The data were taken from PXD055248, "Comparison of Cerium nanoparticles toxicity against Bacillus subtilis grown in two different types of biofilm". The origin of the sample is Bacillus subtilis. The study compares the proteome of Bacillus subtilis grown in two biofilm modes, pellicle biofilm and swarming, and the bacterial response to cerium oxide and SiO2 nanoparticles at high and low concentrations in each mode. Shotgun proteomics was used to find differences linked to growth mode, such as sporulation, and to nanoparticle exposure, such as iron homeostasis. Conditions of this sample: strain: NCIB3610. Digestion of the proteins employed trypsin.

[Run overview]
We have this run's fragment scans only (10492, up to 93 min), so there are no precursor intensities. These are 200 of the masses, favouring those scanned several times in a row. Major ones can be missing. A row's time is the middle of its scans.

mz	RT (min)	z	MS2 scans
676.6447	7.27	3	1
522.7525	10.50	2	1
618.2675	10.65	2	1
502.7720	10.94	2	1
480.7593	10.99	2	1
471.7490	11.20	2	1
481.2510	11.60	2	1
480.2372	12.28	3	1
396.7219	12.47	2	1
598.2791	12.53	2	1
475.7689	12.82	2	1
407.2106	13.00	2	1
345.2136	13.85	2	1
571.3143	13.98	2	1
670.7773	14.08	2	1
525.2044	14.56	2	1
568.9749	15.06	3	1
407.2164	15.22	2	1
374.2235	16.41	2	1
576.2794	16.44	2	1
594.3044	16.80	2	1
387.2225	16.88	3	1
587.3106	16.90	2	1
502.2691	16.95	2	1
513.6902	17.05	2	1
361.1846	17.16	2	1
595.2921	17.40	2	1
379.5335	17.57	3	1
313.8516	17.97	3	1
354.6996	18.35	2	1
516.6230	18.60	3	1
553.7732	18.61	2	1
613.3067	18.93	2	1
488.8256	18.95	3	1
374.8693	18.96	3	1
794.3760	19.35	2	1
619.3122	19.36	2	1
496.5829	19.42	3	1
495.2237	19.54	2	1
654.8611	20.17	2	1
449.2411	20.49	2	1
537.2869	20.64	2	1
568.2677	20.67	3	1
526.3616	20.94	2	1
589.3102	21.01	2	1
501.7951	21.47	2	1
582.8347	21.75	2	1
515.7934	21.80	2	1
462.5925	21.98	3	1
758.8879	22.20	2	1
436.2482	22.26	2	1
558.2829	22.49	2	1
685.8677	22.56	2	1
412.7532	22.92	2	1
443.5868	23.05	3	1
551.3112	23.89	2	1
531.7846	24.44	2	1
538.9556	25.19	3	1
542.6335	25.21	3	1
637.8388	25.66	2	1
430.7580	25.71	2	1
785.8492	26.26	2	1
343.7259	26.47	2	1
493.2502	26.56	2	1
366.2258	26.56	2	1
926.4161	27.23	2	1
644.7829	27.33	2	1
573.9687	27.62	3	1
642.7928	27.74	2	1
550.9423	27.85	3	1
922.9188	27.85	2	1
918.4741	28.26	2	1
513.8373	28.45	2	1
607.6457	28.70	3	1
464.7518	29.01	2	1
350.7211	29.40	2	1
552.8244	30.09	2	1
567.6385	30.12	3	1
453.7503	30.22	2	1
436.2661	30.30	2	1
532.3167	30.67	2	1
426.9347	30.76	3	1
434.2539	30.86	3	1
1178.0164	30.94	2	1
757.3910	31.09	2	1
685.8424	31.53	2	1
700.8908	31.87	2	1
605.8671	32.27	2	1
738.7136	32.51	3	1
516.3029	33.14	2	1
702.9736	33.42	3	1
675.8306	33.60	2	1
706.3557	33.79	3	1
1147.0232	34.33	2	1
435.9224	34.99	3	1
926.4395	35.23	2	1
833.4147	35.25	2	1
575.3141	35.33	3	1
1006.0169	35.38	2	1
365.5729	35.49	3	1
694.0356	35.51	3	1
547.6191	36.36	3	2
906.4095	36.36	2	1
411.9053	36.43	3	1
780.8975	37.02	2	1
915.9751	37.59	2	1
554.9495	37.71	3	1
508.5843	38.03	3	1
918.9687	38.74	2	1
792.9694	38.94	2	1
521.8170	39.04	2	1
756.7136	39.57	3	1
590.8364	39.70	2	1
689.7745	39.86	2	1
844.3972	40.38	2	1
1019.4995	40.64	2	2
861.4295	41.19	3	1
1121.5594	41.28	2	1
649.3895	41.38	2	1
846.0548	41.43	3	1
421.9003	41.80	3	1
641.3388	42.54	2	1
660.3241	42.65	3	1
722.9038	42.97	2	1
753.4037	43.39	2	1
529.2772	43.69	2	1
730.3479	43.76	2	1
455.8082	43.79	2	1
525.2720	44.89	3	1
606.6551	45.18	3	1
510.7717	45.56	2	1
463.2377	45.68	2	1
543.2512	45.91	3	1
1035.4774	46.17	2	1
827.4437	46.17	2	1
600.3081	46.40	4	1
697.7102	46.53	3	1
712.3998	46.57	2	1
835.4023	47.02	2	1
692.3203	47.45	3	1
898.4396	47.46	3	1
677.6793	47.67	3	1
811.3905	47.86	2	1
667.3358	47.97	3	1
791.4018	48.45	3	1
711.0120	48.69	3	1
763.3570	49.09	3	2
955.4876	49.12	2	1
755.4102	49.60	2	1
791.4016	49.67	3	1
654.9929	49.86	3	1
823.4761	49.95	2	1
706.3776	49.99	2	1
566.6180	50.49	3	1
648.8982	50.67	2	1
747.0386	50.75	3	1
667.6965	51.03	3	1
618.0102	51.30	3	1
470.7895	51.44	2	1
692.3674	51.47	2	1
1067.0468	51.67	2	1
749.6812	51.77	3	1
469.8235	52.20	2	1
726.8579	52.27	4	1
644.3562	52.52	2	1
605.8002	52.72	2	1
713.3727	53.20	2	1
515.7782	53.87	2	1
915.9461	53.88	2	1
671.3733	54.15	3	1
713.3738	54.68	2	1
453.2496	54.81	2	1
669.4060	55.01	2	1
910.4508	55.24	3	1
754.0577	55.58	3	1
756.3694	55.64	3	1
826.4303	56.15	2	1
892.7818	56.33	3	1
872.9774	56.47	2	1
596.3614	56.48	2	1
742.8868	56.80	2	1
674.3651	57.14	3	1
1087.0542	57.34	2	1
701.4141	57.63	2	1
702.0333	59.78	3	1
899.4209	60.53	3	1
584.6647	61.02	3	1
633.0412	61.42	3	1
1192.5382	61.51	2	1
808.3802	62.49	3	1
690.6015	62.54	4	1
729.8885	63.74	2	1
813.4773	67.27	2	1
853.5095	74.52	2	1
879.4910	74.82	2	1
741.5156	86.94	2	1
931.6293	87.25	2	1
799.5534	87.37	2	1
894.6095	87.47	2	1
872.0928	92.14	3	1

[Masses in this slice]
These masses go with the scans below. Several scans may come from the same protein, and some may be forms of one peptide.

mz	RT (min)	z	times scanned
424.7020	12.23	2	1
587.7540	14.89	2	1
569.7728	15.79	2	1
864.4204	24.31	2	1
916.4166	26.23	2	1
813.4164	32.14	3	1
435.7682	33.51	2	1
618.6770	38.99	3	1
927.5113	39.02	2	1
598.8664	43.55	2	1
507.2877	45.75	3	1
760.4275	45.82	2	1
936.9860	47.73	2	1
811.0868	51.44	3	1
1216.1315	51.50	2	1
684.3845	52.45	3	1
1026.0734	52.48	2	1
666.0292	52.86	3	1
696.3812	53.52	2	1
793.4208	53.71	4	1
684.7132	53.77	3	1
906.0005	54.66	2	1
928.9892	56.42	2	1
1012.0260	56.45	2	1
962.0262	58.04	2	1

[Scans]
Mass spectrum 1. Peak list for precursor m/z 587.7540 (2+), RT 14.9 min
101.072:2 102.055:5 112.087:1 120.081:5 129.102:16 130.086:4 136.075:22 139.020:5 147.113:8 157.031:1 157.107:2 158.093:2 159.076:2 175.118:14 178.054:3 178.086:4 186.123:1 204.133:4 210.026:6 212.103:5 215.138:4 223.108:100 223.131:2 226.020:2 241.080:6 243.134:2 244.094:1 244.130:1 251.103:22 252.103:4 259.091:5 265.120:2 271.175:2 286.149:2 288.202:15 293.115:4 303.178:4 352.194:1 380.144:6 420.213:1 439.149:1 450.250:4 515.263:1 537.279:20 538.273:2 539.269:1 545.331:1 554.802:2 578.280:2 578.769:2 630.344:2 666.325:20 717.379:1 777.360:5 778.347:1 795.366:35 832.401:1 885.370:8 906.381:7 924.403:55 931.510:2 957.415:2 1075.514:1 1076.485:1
Peptide: SYEEESFQR [firm]
From: Major intracellular serine protease (isp, P11018)
Annotation:
m/z 175.118: y1
m/z 303.178: y2
m/z 450.250: y3
m/z 537.279: y4
m/z 666.325: y5
m/z 795.366: y6
m/z 924.403: y7
m/z 251.103: b2
m/z 380.144: b3
m/z 157.107: y1-H2O
m/z 158.093: y1-NH3
m/z 286.149: y2-NH3
m/z 777.360: y6-H2O
m/z 778.347: y6-NH3
m/z 906.381: y7-H2O
m/z 223.108: a2
m/z 241.080: int(EE-H2O)
m/z 259.091: int(EE)
m/z 265.120: int(YE-CO)
m/z 293.115: int(YE)
m/z 101.072: immonium Q
m/z 102.055: immonium E
m/z 112.087: immonium R-NH3
m/z 120.081: immonium F
m/z 136.075: immonium Y

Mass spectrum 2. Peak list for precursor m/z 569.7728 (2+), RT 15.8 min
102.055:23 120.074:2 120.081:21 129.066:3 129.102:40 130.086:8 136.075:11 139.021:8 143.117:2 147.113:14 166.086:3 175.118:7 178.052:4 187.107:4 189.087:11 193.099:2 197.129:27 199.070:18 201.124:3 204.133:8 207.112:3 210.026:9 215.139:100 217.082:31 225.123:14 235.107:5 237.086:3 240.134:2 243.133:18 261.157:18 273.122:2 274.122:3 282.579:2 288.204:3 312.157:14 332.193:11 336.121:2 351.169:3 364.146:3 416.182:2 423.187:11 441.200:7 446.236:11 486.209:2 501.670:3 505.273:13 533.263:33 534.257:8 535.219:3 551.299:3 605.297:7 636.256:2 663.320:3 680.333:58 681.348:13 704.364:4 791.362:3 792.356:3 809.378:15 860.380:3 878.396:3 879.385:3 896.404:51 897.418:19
Peptide: ELSEFSNANK [firm]
From: Major intracellular serine protease (isp, P11018)
Annotation:
m/z 147.113: y1
m/z 261.157: y2
m/z 332.193: y3
m/z 446.236: y4
m/z 533.263: y5
m/z 680.333: y6
m/z 809.378: y7
m/z 896.404: y8
m/z 243.133: b2
m/z 878.396: b8
m/z 129.102: y1-H2O
m/z 130.086: y1-NH3
m/z 663.320: y6-NH3
m/z 791.362: y7-H2O
m/z 792.356: y7-NH3
m/z 879.385: y8-NH3
m/z 225.123: b2-H2O
m/z 312.157: b3-H2O
m/z 441.200: b4-H2O
m/z 860.380: b8-H2O
m/z 102.055: a1
m/z 215.139: a2
m/z 189.087: int(SE-CO)
m/z 199.070: int(SE-H2O)
m/z 201.124: int(LS)
m/z 207.112: int(FS-CO)
m/z 217.082: int(SE)
m/z 235.107: int(FS)
m/z 120.081: immonium F

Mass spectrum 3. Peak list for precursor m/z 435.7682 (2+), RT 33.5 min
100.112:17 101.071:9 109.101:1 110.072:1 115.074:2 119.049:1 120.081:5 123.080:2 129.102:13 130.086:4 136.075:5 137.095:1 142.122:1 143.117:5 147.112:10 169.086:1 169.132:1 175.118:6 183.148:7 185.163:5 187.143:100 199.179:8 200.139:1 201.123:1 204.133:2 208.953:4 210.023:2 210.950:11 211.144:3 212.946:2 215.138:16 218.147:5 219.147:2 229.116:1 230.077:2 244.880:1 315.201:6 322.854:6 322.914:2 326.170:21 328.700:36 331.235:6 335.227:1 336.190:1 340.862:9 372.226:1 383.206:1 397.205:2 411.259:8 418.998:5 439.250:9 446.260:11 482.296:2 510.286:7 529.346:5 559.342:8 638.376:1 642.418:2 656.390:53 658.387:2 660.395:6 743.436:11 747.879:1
Peptide: TLPLDIAK [firm]
From: Major intracellular serine protease (isp, P11018)
Annotation:
m/z 147.112: y1
m/z 218.147: y2
m/z 331.235: y3
m/z 446.260: y4
m/z 559.342: y5
m/z 656.390: y6
m/z 328.700: y6^2+
m/z 215.138: b2
m/z 129.102: y1-H2O
m/z 130.086: y1-NH3
m/z 200.139: y2-H2O
m/z 201.123: y2-NH3
m/z 638.376: y6-H2O
m/z 187.143: a2
m/z 183.148: int(LP-CO)
m/z 211.144: int(LP)
m/z 229.116: int(LD)
m/z 326.170: int(PLD)
m/z 439.250: int(LPLD)
m/z 510.286: int(PLDIA)

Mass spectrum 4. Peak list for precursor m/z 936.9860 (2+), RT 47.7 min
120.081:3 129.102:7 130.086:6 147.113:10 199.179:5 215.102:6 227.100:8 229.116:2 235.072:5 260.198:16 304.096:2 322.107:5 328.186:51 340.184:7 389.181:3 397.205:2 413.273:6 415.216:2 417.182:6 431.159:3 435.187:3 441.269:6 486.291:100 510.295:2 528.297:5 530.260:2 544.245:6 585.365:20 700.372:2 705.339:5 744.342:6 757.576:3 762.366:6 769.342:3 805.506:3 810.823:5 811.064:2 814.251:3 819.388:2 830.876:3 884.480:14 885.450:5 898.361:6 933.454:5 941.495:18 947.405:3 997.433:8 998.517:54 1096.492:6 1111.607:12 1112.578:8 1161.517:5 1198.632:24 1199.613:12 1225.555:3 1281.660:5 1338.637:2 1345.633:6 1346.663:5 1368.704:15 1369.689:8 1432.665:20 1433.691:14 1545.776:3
Peptide: VDIISM[+15.9949]SLGGPSDVPELK [firm]
From: Major intracellular serine protease (isp, P11018)
Annotation:
m/z 147.113: y1
m/z 260.198: y2
m/z 486.291: y4
m/z 585.365: y5
m/z 884.480: y8
m/z 941.495: y9
m/z 998.517: y10
m/z 1111.607: y11
m/z 1198.632: y12
m/z 1545.776: y15
m/z 215.102: b2
m/z 328.186: b3
m/z 441.269: b4
m/z 528.297: b5
m/z 762.366: b7
m/z 129.102: y1-H2O
m/z 130.086: y1-NH3
m/z 1281.660: y13-CH4SO
m/z 1368.704: y14-CH4SO
m/z 510.295: b5-H2O
m/z 1369.689: b14-H2O
m/z 413.273: a4
m/z 229.116: int(DI)
m/z 235.072: int(SM[+15.9949])
m/z 304.096: int(SM[+15.9949]S-H2O)
m/z 322.107: int(SM[+15.9949]S)
m/z 340.184: int(PEL)

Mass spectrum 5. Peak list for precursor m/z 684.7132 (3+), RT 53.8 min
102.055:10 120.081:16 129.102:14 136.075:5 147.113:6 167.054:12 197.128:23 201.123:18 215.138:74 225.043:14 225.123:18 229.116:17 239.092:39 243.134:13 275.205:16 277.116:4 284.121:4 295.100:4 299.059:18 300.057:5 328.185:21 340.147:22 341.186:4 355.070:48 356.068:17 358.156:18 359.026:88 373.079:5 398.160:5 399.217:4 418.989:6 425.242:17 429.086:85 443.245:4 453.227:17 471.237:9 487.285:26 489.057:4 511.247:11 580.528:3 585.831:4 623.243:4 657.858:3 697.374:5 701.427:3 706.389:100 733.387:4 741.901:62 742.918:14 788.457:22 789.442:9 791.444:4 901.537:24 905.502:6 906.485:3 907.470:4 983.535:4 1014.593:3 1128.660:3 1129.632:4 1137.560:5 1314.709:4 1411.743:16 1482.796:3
Peptide: EIDLVAPGENILSTLPN[+0.9840]KK [firm]
From: Major intracellular serine protease (isp, P11018)
Annotation:
m/z 147.113: y1
m/z 275.205: y2
m/z 487.285: y4
m/z 701.427: y6
m/z 788.457: y7
m/z 901.537: y8
m/z 1128.660: y10
m/z 1314.709: y12
m/z 657.858: y12^2+
m/z 706.389: y13^2+
m/z 1482.796: y14
m/z 741.901: y14^2+
m/z 791.444: y15^2+
m/z 905.502: y17^2+
m/z 243.134: b2
m/z 358.156: b3
m/z 471.237: b4
m/z 129.102: y1-H2O
m/z 697.374: y13-H2O^2+
m/z 733.387: y14-NH3^2+
m/z 225.123: b2-H2O
m/z 340.147: b3-H2O
m/z 453.227: b4-H2O
m/z 102.055: a1
m/z 215.138: a2
m/z 443.245: a4
m/z 201.123: int(LS)
m/z 229.116: int(ID)
m/z 284.121: int(PGE)
m/z 328.185: int(DLV)
m/z 511.247: int(PGENI)

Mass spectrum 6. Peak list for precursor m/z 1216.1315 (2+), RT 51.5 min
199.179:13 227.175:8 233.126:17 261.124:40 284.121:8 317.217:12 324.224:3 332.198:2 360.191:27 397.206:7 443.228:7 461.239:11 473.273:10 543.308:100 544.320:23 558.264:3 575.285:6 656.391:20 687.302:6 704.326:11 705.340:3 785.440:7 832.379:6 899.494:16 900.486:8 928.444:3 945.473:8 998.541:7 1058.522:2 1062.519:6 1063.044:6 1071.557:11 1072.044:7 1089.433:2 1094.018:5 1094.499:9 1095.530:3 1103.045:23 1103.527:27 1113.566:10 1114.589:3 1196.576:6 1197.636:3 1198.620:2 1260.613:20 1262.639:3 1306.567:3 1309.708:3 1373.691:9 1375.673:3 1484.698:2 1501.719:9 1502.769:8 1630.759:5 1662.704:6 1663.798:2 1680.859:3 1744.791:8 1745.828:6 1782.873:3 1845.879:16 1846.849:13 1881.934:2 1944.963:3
Peptide: LIPYVTNEQIM[+15.9949]DVNELPEGIK [good]
From: Major intracellular serine protease (isp, P11018)
Annotation:
m/z 317.217: y3
m/z 543.308: y5
m/z 656.391: y6
m/z 785.440: y7
m/z 899.494: y8
m/z 998.541: y9
m/z 1113.566: y10
m/z 1260.613: y11
m/z 1373.691: y12
m/z 1845.879: y16
m/z 1944.963: y17
m/z 1103.045: y19^2+
m/z 227.175: b2
m/z 324.224: b3
m/z 1094.018: y19-H2O^2+
m/z 199.179: a2
m/z 233.126: int(PY-CO)
m/z 261.124: int(PY)
m/z 284.121: int(PEG)
m/z 360.191: int(PYV)
m/z 397.206: int(LPEG)
m/z 461.239: int(PYVT)
m/z 473.273: int(IPYV)
m/z 704.326: int(PYVTNE)

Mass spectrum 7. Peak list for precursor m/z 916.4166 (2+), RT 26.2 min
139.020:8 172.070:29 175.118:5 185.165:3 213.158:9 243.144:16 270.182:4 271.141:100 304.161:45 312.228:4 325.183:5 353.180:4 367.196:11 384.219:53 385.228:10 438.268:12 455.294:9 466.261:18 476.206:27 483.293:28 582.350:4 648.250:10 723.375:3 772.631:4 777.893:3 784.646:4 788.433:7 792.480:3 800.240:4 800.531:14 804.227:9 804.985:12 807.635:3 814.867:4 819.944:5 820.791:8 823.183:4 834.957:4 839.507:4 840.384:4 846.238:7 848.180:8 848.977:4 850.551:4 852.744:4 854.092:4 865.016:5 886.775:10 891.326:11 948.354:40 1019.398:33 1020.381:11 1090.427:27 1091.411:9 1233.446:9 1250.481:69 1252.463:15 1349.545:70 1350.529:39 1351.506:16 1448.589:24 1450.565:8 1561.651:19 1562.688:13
Peptide: NGVLVVC[+57.0215]AAGNEGDGDER [firm]
From: Major intracellular serine protease (isp, P11018)
Annotation:
m/z 175.118: y1
m/z 304.161: y2
m/z 476.206: y4
m/z 648.250: y6
m/z 891.326: y8
m/z 948.354: y9
m/z 1019.398: y10
m/z 1090.427: y11
m/z 1250.481: y12
m/z 1349.545: y13
m/z 1448.589: y14
m/z 1561.651: y15
m/z 172.070: b2
m/z 271.141: b3
m/z 384.219: b4
m/z 483.293: b5
m/z 582.350: b6
m/z 1233.446: y12-NH3
m/z 367.196: b4-NH3
m/z 466.261: b5-NH3
m/z 243.144: a3
m/z 455.294: a5
m/z 213.158: int(VL)

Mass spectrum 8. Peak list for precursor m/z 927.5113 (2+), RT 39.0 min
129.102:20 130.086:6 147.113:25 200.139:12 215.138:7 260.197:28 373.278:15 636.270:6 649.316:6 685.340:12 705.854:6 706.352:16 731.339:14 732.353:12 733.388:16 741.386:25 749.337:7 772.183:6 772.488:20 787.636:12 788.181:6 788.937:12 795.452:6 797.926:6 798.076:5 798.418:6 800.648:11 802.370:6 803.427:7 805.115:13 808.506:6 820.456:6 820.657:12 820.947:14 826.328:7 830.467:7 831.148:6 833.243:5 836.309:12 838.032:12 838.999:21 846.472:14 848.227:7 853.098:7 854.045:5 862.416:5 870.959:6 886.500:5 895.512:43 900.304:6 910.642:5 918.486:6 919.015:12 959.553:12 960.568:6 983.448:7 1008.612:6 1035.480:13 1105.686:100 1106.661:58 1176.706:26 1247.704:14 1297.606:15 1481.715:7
Peptide: LTGTSM[+15.9949]AAPHVSGALALIK [firm]
From: Major intracellular serine protease (isp, P11018)
Annotation:
m/z 147.113: y1
m/z 260.197: y2
m/z 373.278: y3
m/z 772.488: y8
m/z 1008.612: y10
m/z 1105.686: y11
m/z 1176.706: y12
m/z 820.456: y17^2+
m/z 870.959: y18^2+
m/z 215.138: b2
m/z 749.337: b8
m/z 983.448: b10
m/z 1297.606: b14
m/z 649.316: b14^2+
m/z 705.854: b15^2+
m/z 1481.715: b16
m/z 741.386: b16^2+
m/z 797.926: b17^2+
m/z 129.102: y1-H2O
m/z 130.086: y1-NH3
m/z 731.339: b8-H2O
m/z 895.512: precursor-CH4SO^2+
m/z 919.015: precursor-NH3^2+

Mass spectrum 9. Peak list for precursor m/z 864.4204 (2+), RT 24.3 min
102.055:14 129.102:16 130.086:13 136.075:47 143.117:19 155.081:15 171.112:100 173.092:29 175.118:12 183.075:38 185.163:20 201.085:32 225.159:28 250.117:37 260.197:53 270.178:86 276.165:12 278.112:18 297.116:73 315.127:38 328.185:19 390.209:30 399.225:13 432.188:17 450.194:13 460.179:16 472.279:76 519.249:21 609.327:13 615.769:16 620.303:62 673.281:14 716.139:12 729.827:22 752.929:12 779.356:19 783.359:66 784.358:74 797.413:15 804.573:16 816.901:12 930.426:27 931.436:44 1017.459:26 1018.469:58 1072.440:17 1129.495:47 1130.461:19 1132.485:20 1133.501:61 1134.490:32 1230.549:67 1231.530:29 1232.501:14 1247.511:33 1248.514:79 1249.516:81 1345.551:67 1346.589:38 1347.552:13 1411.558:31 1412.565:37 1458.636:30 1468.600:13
Peptide: VAVLDTGC[+57.0215]DTSHPDLK [firm]
From: Major intracellular serine protease (isp, P11018)
Annotation:
m/z 260.197: y2
m/z 472.279: y4
m/z 609.327: y5
m/z 797.413: y7
m/z 1129.495: y10
m/z 1230.549: y11
m/z 615.769: y11^2+
m/z 1345.551: y12
m/z 673.281: y12^2+
m/z 1458.636: y13
m/z 729.827: y13^2+
m/z 779.356: y14^2+
m/z 171.112: b2
m/z 270.178: b3
m/z 931.436: b9
m/z 129.102: y1-H2O
m/z 130.086: y1-NH3
m/z 143.117: a2
m/z 328.185: int(VLD)
m/z 399.225: int(AVLD)
Probably mixed in: EANYDDSFYTENTR, charge 2, m/z 862.86; its peaks: y1 175.118, b2 201.085, y2 276.165, b3 315.127, y3 390.209, y4 519.249, y6 783.359, y7 930.426, y8 1017.459, y9 1132.485, y10 1247.511

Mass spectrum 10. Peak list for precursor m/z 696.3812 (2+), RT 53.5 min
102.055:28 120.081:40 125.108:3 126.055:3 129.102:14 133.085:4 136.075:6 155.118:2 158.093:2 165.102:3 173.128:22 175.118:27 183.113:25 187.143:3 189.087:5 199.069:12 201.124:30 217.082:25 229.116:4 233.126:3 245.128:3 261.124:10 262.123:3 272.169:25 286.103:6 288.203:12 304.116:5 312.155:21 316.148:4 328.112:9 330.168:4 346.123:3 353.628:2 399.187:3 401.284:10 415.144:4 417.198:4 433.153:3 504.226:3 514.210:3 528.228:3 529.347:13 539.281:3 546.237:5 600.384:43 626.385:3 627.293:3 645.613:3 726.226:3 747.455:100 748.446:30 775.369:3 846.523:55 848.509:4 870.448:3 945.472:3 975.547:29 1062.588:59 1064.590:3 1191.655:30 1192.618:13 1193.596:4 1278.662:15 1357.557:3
Peptide: LSESEVFAQLIR [firm]
From: Major intracellular serine protease (isp, P11018)
Annotation:
m/z 175.118: y1
m/z 288.203: y2
m/z 401.284: y3
m/z 529.347: y4
m/z 600.384: y5
m/z 747.455: y6
m/z 846.523: y7
m/z 975.547: y8
m/z 1062.588: y9
m/z 1191.655: y10
m/z 1278.662: y11
m/z 201.124: b2
m/z 330.168: b3
m/z 417.198: b4
m/z 546.237: b5
m/z 158.093: y1-NH3
m/z 183.113: b2-H2O
m/z 312.155: b3-H2O
m/z 399.187: b4-H2O
m/z 528.228: b5-H2O
m/z 627.293: b6-H2O
m/z 173.128: a2
m/z 189.087: int(SE-CO)
m/z 199.069: int(SE-H2O)
m/z 217.082: int(SE)
m/z 229.116: int(EV)
m/z 286.103: int(SES-H2O)
m/z 304.116: int(SES)
m/z 316.148: int(SEV)
m/z 328.112: int(ESE-H2O)
m/z 346.123: int(ESE)
m/z 433.153: int(SESE)
m/z 102.055: immonium E
m/z 120.081: immonium F

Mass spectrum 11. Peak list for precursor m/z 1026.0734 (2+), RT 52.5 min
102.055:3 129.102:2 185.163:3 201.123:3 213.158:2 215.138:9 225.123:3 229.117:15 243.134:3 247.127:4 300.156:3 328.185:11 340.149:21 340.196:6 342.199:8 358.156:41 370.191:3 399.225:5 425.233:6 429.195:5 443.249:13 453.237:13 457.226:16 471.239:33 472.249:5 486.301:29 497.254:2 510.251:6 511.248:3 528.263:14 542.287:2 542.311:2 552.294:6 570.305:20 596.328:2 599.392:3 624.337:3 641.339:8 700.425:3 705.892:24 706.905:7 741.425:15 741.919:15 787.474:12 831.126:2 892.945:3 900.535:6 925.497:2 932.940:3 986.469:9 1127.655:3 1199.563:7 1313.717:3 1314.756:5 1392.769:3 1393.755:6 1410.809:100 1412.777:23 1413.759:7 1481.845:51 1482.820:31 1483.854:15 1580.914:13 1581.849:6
Relative to scan 5, the neutral mass is about 0.99 Da lighter. Shared peaks include that scan's b2, b3 and b4. Shifted by that mass: that scan's y4 to 486.301, y6 to 700.425, y7 to 787.474, y8 to 900.535, y10 to 1127.655.
Peptide: EIDLVAPGENILSTLPNKK [firm]
From: Major intracellular serine protease (isp, P11018)
Annotation:
m/z 486.301: y4
m/z 599.392: y5
m/z 700.425: y6
m/z 787.474: y7
m/z 900.535: y8
m/z 1127.655: y10
m/z 1313.717: y12
m/z 1410.809: y13
m/z 705.892: y13^2+
m/z 1481.845: y14
m/z 741.425: y14^2+
m/z 1580.914: y15
m/z 243.134: b2
m/z 358.156: b3
m/z 471.239: b4
m/z 570.305: b5
m/z 641.339: b6
m/z 129.102: y1-H2O
m/z 1392.769: y13-H2O
m/z 1393.755: y13-NH3
m/z 225.123: b2-H2O
m/z 340.149: b3-H2O
m/z 453.237: b4-H2O
m/z 552.294: b5-H2O
m/z 102.055: a1
m/z 215.138: a2
m/z 443.249: a4
m/z 542.311: a5
m/z 185.163: int(LV-CO)
m/z 201.123: int(LS)
m/z 213.158: int(LV)
m/z 229.117: int(ID)
m/z 328.185: int(DLV)
m/z 340.196: int(PNK)
m/z 342.199: int(IDL)
m/z 511.248: int(PGENI)

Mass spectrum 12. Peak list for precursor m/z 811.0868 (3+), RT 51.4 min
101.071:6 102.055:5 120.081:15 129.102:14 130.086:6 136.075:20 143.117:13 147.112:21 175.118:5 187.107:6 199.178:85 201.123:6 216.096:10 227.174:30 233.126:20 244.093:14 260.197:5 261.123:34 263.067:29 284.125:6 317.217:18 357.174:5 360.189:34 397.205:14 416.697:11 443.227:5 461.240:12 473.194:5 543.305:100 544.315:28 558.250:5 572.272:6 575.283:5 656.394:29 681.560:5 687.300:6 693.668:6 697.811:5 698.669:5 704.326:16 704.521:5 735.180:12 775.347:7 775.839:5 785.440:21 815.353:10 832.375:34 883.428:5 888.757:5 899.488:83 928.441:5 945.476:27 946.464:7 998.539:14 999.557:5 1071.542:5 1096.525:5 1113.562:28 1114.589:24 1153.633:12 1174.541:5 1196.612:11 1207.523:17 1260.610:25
The same neutral mass as scan 6, in a different charge state and at about the same time. Shared peaks include scan 6's y3, y5, y6, y7, y8, y9, y10 and y11.
Peptide: LIPYVTNEQIM[+15.9949]DVNELPEGIK [firm]
From: Major intracellular serine protease (isp, P11018)
Annotation:
m/z 147.112: y1
m/z 260.197: y2
m/z 317.217: y3
m/z 543.305: y5
m/z 656.394: y6
m/z 785.440: y7
m/z 899.488: y8
m/z 998.539: y9
m/z 1113.562: y10
m/z 1260.610: y11
m/z 227.174: b2
m/z 129.102: y1-H2O
m/z 130.086: y1-NH3
m/z 1196.612: y11-CH4SO
m/z 1153.633: b10-H2O
m/z 199.178: a2
m/z 201.123: int(VT)
m/z 216.096: int(TN)
m/z 233.126: int(PY-CO)
m/z 244.093: int(NE)
m/z 261.123: int(PY)
m/z 263.067: int(M[+15.9949]D)
m/z 284.125: int(PEG)
m/z 357.174: int(NEL)
m/z 360.189: int(PYV)
m/z 397.205: int(LPEG)
m/z 461.240: int(PYVT)
m/z 473.194: int(TNEQ)
m/z 575.283: int(PYVTN)
m/z 704.326: int(PYVTNE)
m/z 101.071: immonium Q
m/z 102.055: immonium E
m/z 136.075: immonium Y

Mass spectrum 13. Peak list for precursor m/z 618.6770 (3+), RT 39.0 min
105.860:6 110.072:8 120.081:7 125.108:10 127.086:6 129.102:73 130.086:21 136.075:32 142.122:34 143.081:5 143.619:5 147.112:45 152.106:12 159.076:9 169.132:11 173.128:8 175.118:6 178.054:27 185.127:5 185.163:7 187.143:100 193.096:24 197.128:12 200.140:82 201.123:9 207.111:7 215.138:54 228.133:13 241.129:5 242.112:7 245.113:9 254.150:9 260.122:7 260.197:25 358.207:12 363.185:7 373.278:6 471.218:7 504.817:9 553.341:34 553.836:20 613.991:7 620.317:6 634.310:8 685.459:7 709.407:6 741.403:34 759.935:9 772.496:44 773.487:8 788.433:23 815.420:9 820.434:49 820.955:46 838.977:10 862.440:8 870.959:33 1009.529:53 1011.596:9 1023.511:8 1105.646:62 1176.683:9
Same neutral mass as scan 8, in a different charge state and at about the same time. Recurring here: that scan's b2, y1, y2, y3, y8 and y18^2+.
Peptide: LTGTSM[+15.9949]AAPHVSGALALIK [firm]
From: Major intracellular serine protease (isp, P11018)
Annotation:
m/z 147.112: y1
m/z 260.197: y2
m/z 373.278: y3
m/z 187.143: y3^2+
m/z 685.459: y7
m/z 772.496: y8
m/z 504.817: y10^2+
m/z 553.341: y11^2+
m/z 741.403: y15^2+
m/z 820.434: y17^2+
m/z 870.959: y18^2+
m/z 215.138: b2
m/z 129.102: y1-H2O
m/z 130.086: y1-NH3
m/z 709.407: y15-CH4SO^2+
m/z 862.440: y18-NH3^2+
m/z 197.128: b2-H2O
m/z 254.150: b3-H2O
m/z 143.081: int(AA)
m/z 159.076: int(TG)
m/z 185.127: int(AL)
m/z 242.112: int(TGT-H2O)
m/z 260.122: int(TGT)
m/z 110.072: immonium H

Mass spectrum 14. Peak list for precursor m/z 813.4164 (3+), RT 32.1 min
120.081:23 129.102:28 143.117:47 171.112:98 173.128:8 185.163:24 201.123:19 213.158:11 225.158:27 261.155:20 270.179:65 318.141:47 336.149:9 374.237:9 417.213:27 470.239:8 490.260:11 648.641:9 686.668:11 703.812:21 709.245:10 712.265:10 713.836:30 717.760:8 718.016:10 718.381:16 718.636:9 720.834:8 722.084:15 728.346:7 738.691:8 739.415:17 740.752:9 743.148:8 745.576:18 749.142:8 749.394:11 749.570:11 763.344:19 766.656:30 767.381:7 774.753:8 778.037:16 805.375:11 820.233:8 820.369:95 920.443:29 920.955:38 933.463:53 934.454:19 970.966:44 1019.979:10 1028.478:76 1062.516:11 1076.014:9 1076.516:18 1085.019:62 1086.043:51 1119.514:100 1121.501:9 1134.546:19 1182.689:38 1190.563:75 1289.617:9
Against scan 9, the neutral mass is about 710.40 Da heavier. The peaks in common include scan 9's b2 and b3. Shifted by that mass, divided by the ion's charge: that scan's y4 to 1182.689 (y11 here), y11^2+ to 970.966 (y18^2+ here), y12^2+ to 1028.478 (y19^2+ here), y13^2+ to 1085.019 (y20^2+ here), y14^2+ to 1134.546 (y21^2+ here).
Peptide: VAVLDTGC[+57.0215]DTSHPDLKNQIIGGK [good]
From: Major intracellular serine protease (isp, P11018)
Annotation:
m/z 261.155: y3
m/z 374.237: y4
m/z 1182.689: y11
m/z 920.443: y17^2+
m/z 970.966: y18^2+
m/z 1028.478: y19^2+
m/z 1085.019: y20^2+
m/z 1134.546: y21^2+
m/z 171.112: b2
m/z 270.179: b3
m/z 1119.514: b11
m/z 129.102: y1-H2O
m/z 1019.979: y19-NH3^2+
m/z 1076.014: y20-H2O^2+
m/z 1076.516: y20-NH3^2+
m/z 143.117: a2
m/z 185.163: int(VL-CO)
m/z 213.158: int(VL)

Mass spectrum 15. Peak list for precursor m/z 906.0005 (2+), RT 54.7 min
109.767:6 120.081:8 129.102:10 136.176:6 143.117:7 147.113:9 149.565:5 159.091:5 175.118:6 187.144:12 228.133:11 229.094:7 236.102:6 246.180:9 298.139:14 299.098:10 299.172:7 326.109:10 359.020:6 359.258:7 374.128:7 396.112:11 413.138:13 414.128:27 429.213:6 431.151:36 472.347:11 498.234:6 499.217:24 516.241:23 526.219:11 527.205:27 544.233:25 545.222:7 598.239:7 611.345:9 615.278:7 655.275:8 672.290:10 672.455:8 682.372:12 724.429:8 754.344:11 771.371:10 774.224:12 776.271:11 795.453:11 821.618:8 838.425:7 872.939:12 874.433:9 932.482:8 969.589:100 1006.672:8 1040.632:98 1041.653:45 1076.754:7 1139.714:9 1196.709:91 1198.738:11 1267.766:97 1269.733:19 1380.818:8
Peptide: DSNGGIAGVAPEASLLIVK [firm]
From: Major intracellular serine protease (isp, P11018)
Annotation:
m/z 147.113: y1
m/z 246.180: y2
m/z 359.258: y3
m/z 472.347: y4
m/z 672.455: y6
m/z 969.589: y9
m/z 1040.632: y10
m/z 1139.714: y11
m/z 1196.709: y12
m/z 1267.766: y13
m/z 1380.818: y14
m/z 374.128: b4
m/z 431.151: b5
m/z 544.233: b6
m/z 615.278: b7
m/z 672.290: b8
m/z 771.371: b9
m/z 129.102: y1-H2O
m/z 299.098: b3-H2O
m/z 413.138: b5-H2O
m/z 414.128: b5-NH3
m/z 526.219: b6-H2O
m/z 527.205: b6-NH3
m/z 598.239: b7-NH3
m/z 655.275: b8-NH3
m/z 754.344: b9-NH3
m/z 516.241: a6
m/z 228.133: int(GGI)
m/z 229.094: int(NGG)
m/z 298.139: int(APE)
m/z 299.172: int(GGIA)

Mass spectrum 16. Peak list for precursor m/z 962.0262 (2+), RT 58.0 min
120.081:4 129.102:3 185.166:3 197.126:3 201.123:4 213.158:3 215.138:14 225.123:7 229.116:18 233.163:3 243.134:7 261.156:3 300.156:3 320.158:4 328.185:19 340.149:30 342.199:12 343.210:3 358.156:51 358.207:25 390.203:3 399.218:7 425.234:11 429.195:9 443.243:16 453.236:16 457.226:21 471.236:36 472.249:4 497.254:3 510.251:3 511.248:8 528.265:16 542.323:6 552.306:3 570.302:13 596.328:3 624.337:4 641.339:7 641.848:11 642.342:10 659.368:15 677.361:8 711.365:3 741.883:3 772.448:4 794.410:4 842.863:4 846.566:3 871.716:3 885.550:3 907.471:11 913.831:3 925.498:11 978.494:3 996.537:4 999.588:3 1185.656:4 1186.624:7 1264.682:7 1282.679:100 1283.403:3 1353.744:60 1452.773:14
Against scan 11, this peptide measures about 128.09 Da lighter. The peaks in common include scan 11's b2, b3, b4, b5 and b6. Shifted by that mass, divided by the ion's charge: that scan's y4 to 358.207 (y3 here), y7 to 659.368 (y6 here), y8 to 772.448 (y7 here), y13^2+ to 641.848 (y12^2+ here), y14 to 1353.744 (y13 here).
Peptide: EIDLVAPGENILSTLPNK [firm]
From: Major intracellular serine protease (isp, P11018)
Annotation:
m/z 261.156: y2
m/z 358.207: y3
m/z 659.368: y6
m/z 772.448: y7
m/z 885.550: y8
m/z 999.588: y9
m/z 1185.656: y11
m/z 1282.679: y12
m/z 641.848: y12^2+
m/z 1353.744: y13
m/z 677.361: y13^2+
m/z 243.134: b2
m/z 358.156: b3
m/z 471.236: b4
m/z 570.302: b5
m/z 641.339: b6
m/z 1264.682: b12
m/z 1452.773: b14
m/z 129.102: y1-H2O
m/z 642.342: y6-NH3
m/z 225.123: b2-H2O
m/z 340.149: b3-H2O
m/z 453.236: b4-H2O
m/z 552.306: b5-H2O
m/z 215.138: a2
m/z 185.166: int(LV-CO)
m/z 201.123: int(LS)
m/z 213.158: int(LV)
m/z 229.116: int(ID)
m/z 328.185: int(DLV)
m/z 342.199: int(IDL)
m/z 511.248: int(PGENI)

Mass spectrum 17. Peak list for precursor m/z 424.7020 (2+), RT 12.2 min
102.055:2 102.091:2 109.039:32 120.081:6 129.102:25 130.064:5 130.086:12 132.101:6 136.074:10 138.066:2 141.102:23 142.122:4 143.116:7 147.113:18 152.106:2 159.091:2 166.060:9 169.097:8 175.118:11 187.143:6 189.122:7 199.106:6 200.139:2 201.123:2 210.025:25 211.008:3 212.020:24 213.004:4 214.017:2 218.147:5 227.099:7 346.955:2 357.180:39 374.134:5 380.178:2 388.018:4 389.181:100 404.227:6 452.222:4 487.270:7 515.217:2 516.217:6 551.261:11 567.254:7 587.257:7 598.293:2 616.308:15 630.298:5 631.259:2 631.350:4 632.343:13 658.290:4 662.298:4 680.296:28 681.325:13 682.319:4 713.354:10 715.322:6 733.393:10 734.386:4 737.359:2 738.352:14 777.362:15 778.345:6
Peptide: APEM[+15.9949]WAK [firm]
From: Major intracellular serine protease (isp, P11018)
Annotation:
m/z 147.113: y1
m/z 218.147: y2
m/z 404.227: y3
m/z 551.261: y4
m/z 680.296: y5
m/z 777.362: y6
m/z 389.181: y6^2+
m/z 169.097: b2
m/z 631.259: b5
m/z 129.102: y1-H2O
m/z 130.086: y1-NH3
m/z 200.139: y2-H2O
m/z 201.123: y2-NH3
m/z 616.308: y5-CH4SO
m/z 662.298: y5-H2O
m/z 713.354: y6-CH4SO
m/z 357.180: y6-CH4SO^2+
m/z 380.178: y6-H2O^2+
m/z 567.254: b5-CH4SO
m/z 141.102: a2
m/z 374.134: int(PEM[+15.9949])
m/z 102.055: immonium E
m/z 159.091: immonium W

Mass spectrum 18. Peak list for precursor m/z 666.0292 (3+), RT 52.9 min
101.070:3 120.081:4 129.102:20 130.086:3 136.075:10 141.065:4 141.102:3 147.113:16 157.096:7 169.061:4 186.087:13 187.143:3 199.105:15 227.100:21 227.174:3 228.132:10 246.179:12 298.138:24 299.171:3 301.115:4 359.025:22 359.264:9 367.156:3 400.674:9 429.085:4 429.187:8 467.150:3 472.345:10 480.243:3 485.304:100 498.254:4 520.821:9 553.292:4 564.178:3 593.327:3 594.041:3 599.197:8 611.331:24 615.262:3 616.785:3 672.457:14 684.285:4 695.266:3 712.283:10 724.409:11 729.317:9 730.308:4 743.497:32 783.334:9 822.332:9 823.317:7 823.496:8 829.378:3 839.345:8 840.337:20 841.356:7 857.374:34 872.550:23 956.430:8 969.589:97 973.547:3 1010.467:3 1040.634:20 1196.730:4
Against scan 15, this peptide measures about 185.08 Da heavier. The peaks in common include scan 15's y1, y2, y3, y4, y6, y9, y10 and y12. Shifted by that mass: that scan's b6 to 729.317 (b8 here), b8 to 857.374 (b10 here), b9 to 956.430 (b11 here).
Peptide: ANDSNGGIAGVAPEASLLIVK [firm]
From: Major intracellular serine protease (isp, P11018)
Annotation:
m/z 147.113: y1
m/z 246.179: y2
m/z 359.264: y3
m/z 472.345: y4
m/z 672.457: y6
m/z 743.497: y7
m/z 872.550: y8
m/z 969.589: y9
m/z 485.304: y9^2+
m/z 1040.634: y10
m/z 520.821: y10^2+
m/z 1196.730: y12
m/z 186.087: b2
m/z 301.115: b3
m/z 729.317: b8
m/z 857.374: b10
m/z 956.430: b11
m/z 129.102: y1-H2O
m/z 130.086: y1-NH3
m/z 169.061: b2-NH3
m/z 599.197: b7-NH3
m/z 712.283: b8-NH3
m/z 783.334: b9-NH3
m/z 840.337: b10-NH3
m/z 1010.467: b12-NH3
m/z 829.378: a10
m/z 157.096: int(GV)
m/z 199.105: int(PE-CO)
m/z 227.100: int(PE)
m/z 227.174: int(LL)
m/z 228.132: int(GGI)
m/z 298.138: int(APE)
m/z 299.171: int(GGIA)
m/z 498.254: int(PEASL)

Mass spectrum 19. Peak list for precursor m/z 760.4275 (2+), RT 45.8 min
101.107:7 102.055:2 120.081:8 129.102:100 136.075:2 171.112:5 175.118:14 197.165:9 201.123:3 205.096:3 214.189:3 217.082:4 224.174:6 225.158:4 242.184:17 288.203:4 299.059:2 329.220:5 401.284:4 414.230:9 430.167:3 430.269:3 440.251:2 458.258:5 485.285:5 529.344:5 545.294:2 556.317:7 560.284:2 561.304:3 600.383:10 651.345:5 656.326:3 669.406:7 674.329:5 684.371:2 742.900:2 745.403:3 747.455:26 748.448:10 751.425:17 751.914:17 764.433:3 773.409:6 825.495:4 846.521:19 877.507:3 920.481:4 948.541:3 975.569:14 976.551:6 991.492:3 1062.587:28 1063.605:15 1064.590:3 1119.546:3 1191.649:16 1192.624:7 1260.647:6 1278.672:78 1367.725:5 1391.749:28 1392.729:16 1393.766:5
Compared with scan 10, this peptide measures about 128.09 Da heavier. The peaks in common include scan 10's y4, y5, y6, y7, y8, y9, y10 and y11. Moved by the same mass: scan 10's b2 to 329.220 (b3 here), b3 to 458.258 (b4 here), b4 to 545.294 (b5 here), b5 to 674.329 (b6 here).
Peptide: KLSESEVFAQLIR [firm]
From: Major intracellular serine protease (isp, P11018)
Annotation:
m/z 175.118: y1
m/z 288.203: y2
m/z 401.284: y3
m/z 529.344: y4
m/z 600.383: y5
m/z 747.455: y6
m/z 846.521: y7
m/z 975.569: y8
m/z 1062.587: y9
m/z 1191.649: y10
m/z 1278.672: y11
m/z 1391.749: y12
m/z 242.184: b2
m/z 329.220: b3
m/z 458.258: b4
m/z 545.294: b5
m/z 674.329: b6
m/z 773.409: b7
m/z 920.481: b8
m/z 991.492: b9
m/z 1119.546: b10
m/z 560.284: b10^2+
m/z 1260.647: y11-H2O
m/z 224.174: b2-H2O
m/z 225.158: b2-NH3
m/z 440.251: b4-H2O
m/z 656.326: b6-H2O
m/z 101.107: a1
m/z 214.189: a2
m/z 430.269: a4
m/z 745.403: a7
m/z 751.425: precursor-H2O^2+
m/z 751.914: precursor-NH3^2+
m/z 201.123: int(LS)
m/z 217.082: int(SE)
m/z 102.055: immonium E
m/z 120.081: immonium F
Probably mixed in: FGAGNILLKPASEGTGVIAGGPVR, charge 3, m/z 761.09; its peaks: b2 205.096, y5 485.285, y6 556.317, y7 669.406, y9 825.495, y15 1367.725

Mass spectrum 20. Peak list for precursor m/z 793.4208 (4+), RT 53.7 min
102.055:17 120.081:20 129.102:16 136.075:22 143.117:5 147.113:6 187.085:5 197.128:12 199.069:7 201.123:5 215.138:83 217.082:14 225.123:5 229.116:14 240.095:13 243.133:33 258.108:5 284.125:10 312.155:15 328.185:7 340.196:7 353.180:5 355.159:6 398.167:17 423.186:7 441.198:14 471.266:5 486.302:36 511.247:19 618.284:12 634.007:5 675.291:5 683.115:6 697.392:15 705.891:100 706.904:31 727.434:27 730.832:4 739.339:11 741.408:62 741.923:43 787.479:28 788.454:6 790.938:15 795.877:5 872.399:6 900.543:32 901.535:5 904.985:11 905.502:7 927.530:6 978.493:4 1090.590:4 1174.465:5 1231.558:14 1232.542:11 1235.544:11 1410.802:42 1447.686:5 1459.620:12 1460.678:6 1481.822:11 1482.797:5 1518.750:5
Relative to scan 11, this peptide measures about 1119.52 Da heavier. The peaks in common include that scan's b2, y4, y7, y8, y13, y13^2+, y14 and y14^2+.
Peptide: ELSEFSNANKEIDLVAPGENILSTLPNKK [good]
From: Major intracellular serine protease (isp, P11018)
Annotation:
m/z 147.113: y1
m/z 486.302: y4
m/z 787.479: y7
m/z 900.543: y8
m/z 1410.802: y13
m/z 705.891: y13^2+
m/z 1481.822: y14
m/z 741.408: y14^2+
m/z 790.938: y15^2+
m/z 904.985: y17^2+
m/z 243.133: b2
m/z 739.339: b13^2+
m/z 795.877: b14^2+
m/z 129.102: y1-H2O
m/z 697.392: y13-NH3^2+
m/z 225.123: b2-H2O
m/z 312.155: b3-H2O
m/z 441.198: b4-H2O
m/z 675.291: b6-H2O
m/z 1231.558: b11-H2O
m/z 1232.542: b11-NH3
m/z 1460.678: b13-NH3
m/z 730.832: b13-NH3^2+
m/z 102.055: a1
m/z 215.138: a2
m/z 199.069: int(SE-H2O)
m/z 201.123: int(LS)
m/z 217.082: int(SE)
m/z 229.116: int(ID)
m/z 328.185: int(DLV)
m/z 340.196: int(PNK)
m/z 355.159: int(APGE)
m/z 398.167: int(PGEN)
m/z 511.247: int(PGENI)
m/z 120.081: immonium F

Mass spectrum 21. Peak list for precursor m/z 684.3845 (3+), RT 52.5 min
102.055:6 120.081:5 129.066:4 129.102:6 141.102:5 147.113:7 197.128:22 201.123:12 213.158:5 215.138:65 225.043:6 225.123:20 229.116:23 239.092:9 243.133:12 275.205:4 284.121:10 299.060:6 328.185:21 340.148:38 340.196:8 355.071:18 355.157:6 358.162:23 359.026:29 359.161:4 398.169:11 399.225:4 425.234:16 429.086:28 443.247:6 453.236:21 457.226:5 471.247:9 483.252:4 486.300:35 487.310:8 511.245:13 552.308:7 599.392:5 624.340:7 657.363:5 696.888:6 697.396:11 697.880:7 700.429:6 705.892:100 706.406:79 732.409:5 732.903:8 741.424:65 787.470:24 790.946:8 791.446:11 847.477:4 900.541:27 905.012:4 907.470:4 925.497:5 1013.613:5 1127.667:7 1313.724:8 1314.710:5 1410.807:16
Same neutral mass as scan 11, in a different charge state and at about the same time. The peaks in common include scan 11's y6, y7, y8, y10, y12, y13, y13^2+ and y14^2+.
Peptide: EIDLVAPGENILSTLPNKK [firm]
From: Major intracellular serine protease (isp, P11018)
Annotation:
m/z 147.113: y1
m/z 275.205: y2
m/z 486.300: y4
m/z 599.392: y5
m/z 700.429: y6
m/z 787.470: y7
m/z 900.541: y8
m/z 1013.613: y9
m/z 1127.667: y10
m/z 1313.724: y12
m/z 657.363: y12^2+
m/z 1410.807: y13
m/z 705.892: y13^2+
m/z 741.424: y14^2+
m/z 790.946: y15^2+
m/z 847.477: y16^2+
m/z 905.012: y17^2+
m/z 243.133: b2
m/z 358.162: b3
m/z 471.247: b4
m/z 129.102: y1-H2O
m/z 696.888: y13-H2O^2+
m/z 697.396: y13-NH3^2+
m/z 732.409: y14-H2O^2+
m/z 732.903: y14-NH3^2+
m/z 225.123: b2-H2O
m/z 340.148: b3-H2O
m/z 453.236: b4-H2O
m/z 552.308: b5-H2O
m/z 102.055: a1
m/z 215.138: a2
m/z 443.247: a4
m/z 201.123: int(LS)
m/z 213.158: int(LV)
m/z 229.116: int(ID)
m/z 284.121: int(PGE)
m/z 328.185: int(DLV)
m/z 340.196: int(PNK)
m/z 355.157: int(APGE)
m/z 399.225: int(DLVA)
m/z 511.245: int(PGENI)
m/z 791.446: y15^2+ isotope

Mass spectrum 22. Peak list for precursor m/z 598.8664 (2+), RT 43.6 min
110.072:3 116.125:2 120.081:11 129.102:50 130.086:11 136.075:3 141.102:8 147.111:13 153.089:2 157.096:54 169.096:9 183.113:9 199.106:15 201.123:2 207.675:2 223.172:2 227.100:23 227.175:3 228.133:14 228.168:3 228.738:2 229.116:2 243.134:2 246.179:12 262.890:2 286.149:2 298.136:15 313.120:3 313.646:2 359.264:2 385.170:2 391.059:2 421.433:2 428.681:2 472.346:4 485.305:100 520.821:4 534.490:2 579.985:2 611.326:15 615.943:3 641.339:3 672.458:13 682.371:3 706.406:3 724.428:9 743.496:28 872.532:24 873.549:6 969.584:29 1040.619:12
Compared with scan 15, the neutral mass is about 614.27 Da lighter. The peaks in common include scan 15's y1, y2, y3, y4, y6, y9 and y10.
Peptide: GVAPEASLLIVK [firm]
From: Major intracellular serine protease (isp, P11018)
Annotation:
m/z 147.111: y1
m/z 246.179: y2
m/z 359.264: y3
m/z 472.346: y4
m/z 672.458: y6
m/z 743.496: y7
m/z 872.532: y8
m/z 969.584: y9
m/z 485.305: y9^2+
m/z 1040.619: y10
m/z 520.821: y10^2+
m/z 157.096: b2
m/z 228.133: b3
m/z 130.086: y1-NH3
m/z 228.168: y2-H2O
m/z 129.102: a2
m/z 141.102: int(AP-CO)
m/z 169.096: int(AP)
m/z 183.113: int(SL-H2O)
m/z 199.106: int(PE-CO)
m/z 201.123: int(SL)
m/z 227.100: int(PE)
m/z 227.175: int(LL)
m/z 298.136: int(APE)
m/z 385.170: int(PEAS)

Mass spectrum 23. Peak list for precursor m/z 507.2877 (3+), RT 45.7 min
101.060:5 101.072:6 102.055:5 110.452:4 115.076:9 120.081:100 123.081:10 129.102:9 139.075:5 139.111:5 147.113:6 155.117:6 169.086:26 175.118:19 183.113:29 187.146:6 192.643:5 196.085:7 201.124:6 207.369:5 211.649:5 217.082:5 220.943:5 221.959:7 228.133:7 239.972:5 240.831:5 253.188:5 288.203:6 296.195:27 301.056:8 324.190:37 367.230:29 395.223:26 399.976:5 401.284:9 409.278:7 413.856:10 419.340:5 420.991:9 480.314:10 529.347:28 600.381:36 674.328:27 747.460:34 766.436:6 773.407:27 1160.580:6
Same neutral mass as scan 19, at another charge and at about the same time. Shared peaks include that scan's b6, b7, y1, y2, y3, y4, y5 and y6.
Peptide: KLSESEVFAQLIR [firm]
From: Major intracellular serine protease (isp, P11018)
Annotation:
m/z 175.118: y1
m/z 288.203: y2
m/z 401.284: y3
m/z 529.347: y4
m/z 600.381: y5
m/z 747.460: y6
m/z 674.328: b6
m/z 773.407: b7
m/z 183.113: int(LS-H2O)
m/z 201.124: int(LS)
m/z 217.082: int(SE)
m/z 101.072: immonium Q
m/z 102.055: immonium E
m/z 120.081: immonium F

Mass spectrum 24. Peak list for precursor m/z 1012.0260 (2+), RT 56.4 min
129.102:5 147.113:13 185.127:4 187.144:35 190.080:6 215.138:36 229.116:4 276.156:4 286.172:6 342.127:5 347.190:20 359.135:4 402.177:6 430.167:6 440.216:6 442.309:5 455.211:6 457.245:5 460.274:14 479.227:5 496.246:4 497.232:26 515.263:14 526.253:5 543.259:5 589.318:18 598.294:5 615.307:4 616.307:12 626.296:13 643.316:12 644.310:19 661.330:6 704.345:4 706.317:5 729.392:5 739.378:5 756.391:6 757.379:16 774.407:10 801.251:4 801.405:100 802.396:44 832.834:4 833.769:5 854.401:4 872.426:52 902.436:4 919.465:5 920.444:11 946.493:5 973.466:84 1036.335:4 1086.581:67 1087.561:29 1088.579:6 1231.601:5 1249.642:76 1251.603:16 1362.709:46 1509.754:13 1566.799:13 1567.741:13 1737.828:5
Peptide: TLAGNGFLYLTAPDELAEK [firm]
From: Major intracellular serine protease (isp, P11018)
Annotation:
m/z 147.113: y1
m/z 276.156: y2
m/z 347.190: y3
m/z 460.274: y4
m/z 589.318: y5
m/z 704.345: y6
m/z 801.405: y7
m/z 872.426: y8
m/z 973.466: y9
m/z 1086.581: y10
m/z 1249.642: y11
m/z 1362.709: y12
m/z 1509.754: y13
m/z 1566.799: y14
m/z 215.138: b2
m/z 286.172: b3
m/z 457.245: b5
m/z 661.330: b7
m/z 774.407: b8
m/z 129.102: y1-H2O
m/z 1231.601: y11-H2O
m/z 616.307: y11-H2O^2+
m/z 440.216: b5-NH3
m/z 496.246: b6-H2O
m/z 497.232: b6-NH3
m/z 643.316: b7-H2O
m/z 644.310: b7-NH3
m/z 756.391: b8-H2O
m/z 757.379: b8-NH3
m/z 919.465: b9-H2O
m/z 920.444: b9-NH3
m/z 187.144: a2
m/z 185.127: int(LA)
m/z 342.127: int(PDE)
m/z 455.211: int(PDEL)
m/z 526.253: int(PDELA)

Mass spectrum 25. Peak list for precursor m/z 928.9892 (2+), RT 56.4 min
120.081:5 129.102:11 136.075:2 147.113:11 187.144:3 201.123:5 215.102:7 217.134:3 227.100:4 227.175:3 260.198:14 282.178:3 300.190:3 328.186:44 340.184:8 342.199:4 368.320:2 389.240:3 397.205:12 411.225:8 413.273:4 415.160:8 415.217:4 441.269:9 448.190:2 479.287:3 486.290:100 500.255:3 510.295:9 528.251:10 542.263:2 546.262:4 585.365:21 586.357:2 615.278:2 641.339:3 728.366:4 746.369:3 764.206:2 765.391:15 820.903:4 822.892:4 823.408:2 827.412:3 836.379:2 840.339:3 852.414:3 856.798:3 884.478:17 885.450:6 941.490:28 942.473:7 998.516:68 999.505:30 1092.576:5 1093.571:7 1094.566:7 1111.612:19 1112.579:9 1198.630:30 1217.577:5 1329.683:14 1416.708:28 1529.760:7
Compared with scan 4, the neutral mass is about 15.99 Da lighter. Shared peaks include that scan's y2, y4, y5, y8, y9, y10, y11 and y12. Moved by the same mass: that scan's b7 to 746.369, y15 to 1529.760.
Peptide: VDIISMSLGGPSDVPELK [firm]
From: Major intracellular serine protease (isp, P11018)
Annotation:
m/z 147.113: y1
m/z 260.198: y2
m/z 389.240: y3
m/z 486.290: y4
m/z 585.365: y5
m/z 884.478: y8
m/z 941.490: y9
m/z 998.516: y10
m/z 1111.612: y11
m/z 1198.630: y12
m/z 1329.683: y13
m/z 1416.708: y14
m/z 1529.760: y15
m/z 765.391: y15^2+
m/z 215.102: b2
m/z 328.186: b3
m/z 441.269: b4
m/z 746.369: b7
m/z 129.102: y1-H2O
m/z 1093.571: y11-H2O
m/z 1094.566: y11-NH3
m/z 510.295: b5-H2O
m/z 641.339: b6-H2O
m/z 728.366: b7-H2O
m/z 300.190: a3
m/z 413.273: a4
m/z 201.123: int(IS)
m/z 227.175: int(II)
m/z 340.184: int(PEL)

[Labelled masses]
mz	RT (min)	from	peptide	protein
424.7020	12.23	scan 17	APEM[+15.9949]WAK	isp
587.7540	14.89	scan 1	SYEEESFQR	isp
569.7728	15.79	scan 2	ELSEFSNANK	isp
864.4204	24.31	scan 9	VAVLDTGC[+57.0215]DTSHPDLK	isp
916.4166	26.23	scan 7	NGVLVVC[+57.0215]AAGNEGDGDER	isp
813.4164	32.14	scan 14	VAVLDTGC[+57.0215]DTSHPDLKNQIIGGK	isp
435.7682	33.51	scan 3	TLPLDIAK	isp
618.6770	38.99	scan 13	LTGTSM[+15.9949]AAPHVSGALALIK	isp
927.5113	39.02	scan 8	LTGTSM[+15.9949]AAPHVSGALALIK	isp
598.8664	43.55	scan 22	GVAPEASLLIVK	isp
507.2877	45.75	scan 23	KLSESEVFAQLIR	isp
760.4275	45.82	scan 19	KLSESEVFAQLIR	isp
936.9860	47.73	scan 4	VDIISM[+15.9949]SLGGPSDVPELK	isp
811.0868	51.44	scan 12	LIPYVTNEQIM[+15.9949]DVNELPEGIK	isp
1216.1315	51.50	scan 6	LIPYVTNEQIM[+15.9949]DVNELPEGIK	isp
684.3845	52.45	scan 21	EIDLVAPGENILSTLPNKK	isp
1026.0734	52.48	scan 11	EIDLVAPGENILSTLPNKK	isp
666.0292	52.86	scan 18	ANDSNGGIAGVAPEASLLIVK	isp
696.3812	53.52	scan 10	LSESEVFAQLIR	isp
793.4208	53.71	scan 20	ELSEFSNANKEIDLVAPGENILSTLPNKK	isp
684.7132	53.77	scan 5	EIDLVAPGENILSTLPN[+0.9840]KK	isp
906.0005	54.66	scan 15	DSNGGIAGVAPEASLLIVK	isp
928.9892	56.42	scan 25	VDIISMSLGGPSDVPELK	isp
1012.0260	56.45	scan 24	TLAGNGFLYLTAPDELAEK	isp
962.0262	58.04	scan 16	EIDLVAPGENILSTLPNK	isp

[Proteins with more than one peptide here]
- Scans 1, 2, 3, 4, 5, 6, 7, 8, 9, 10, 11, 12, 13, 14, 15, 16, 17, 18, 19, 20, 21, 22, 23, 24 and 25: 19 peptides of Major intracellular serine protease (isp, P11018). These scans cover residues 7-27, 31-37, 46-68, 97-117, 143-160, 169-186, 210-238, 242-282 and 284-310 of its 319 residues.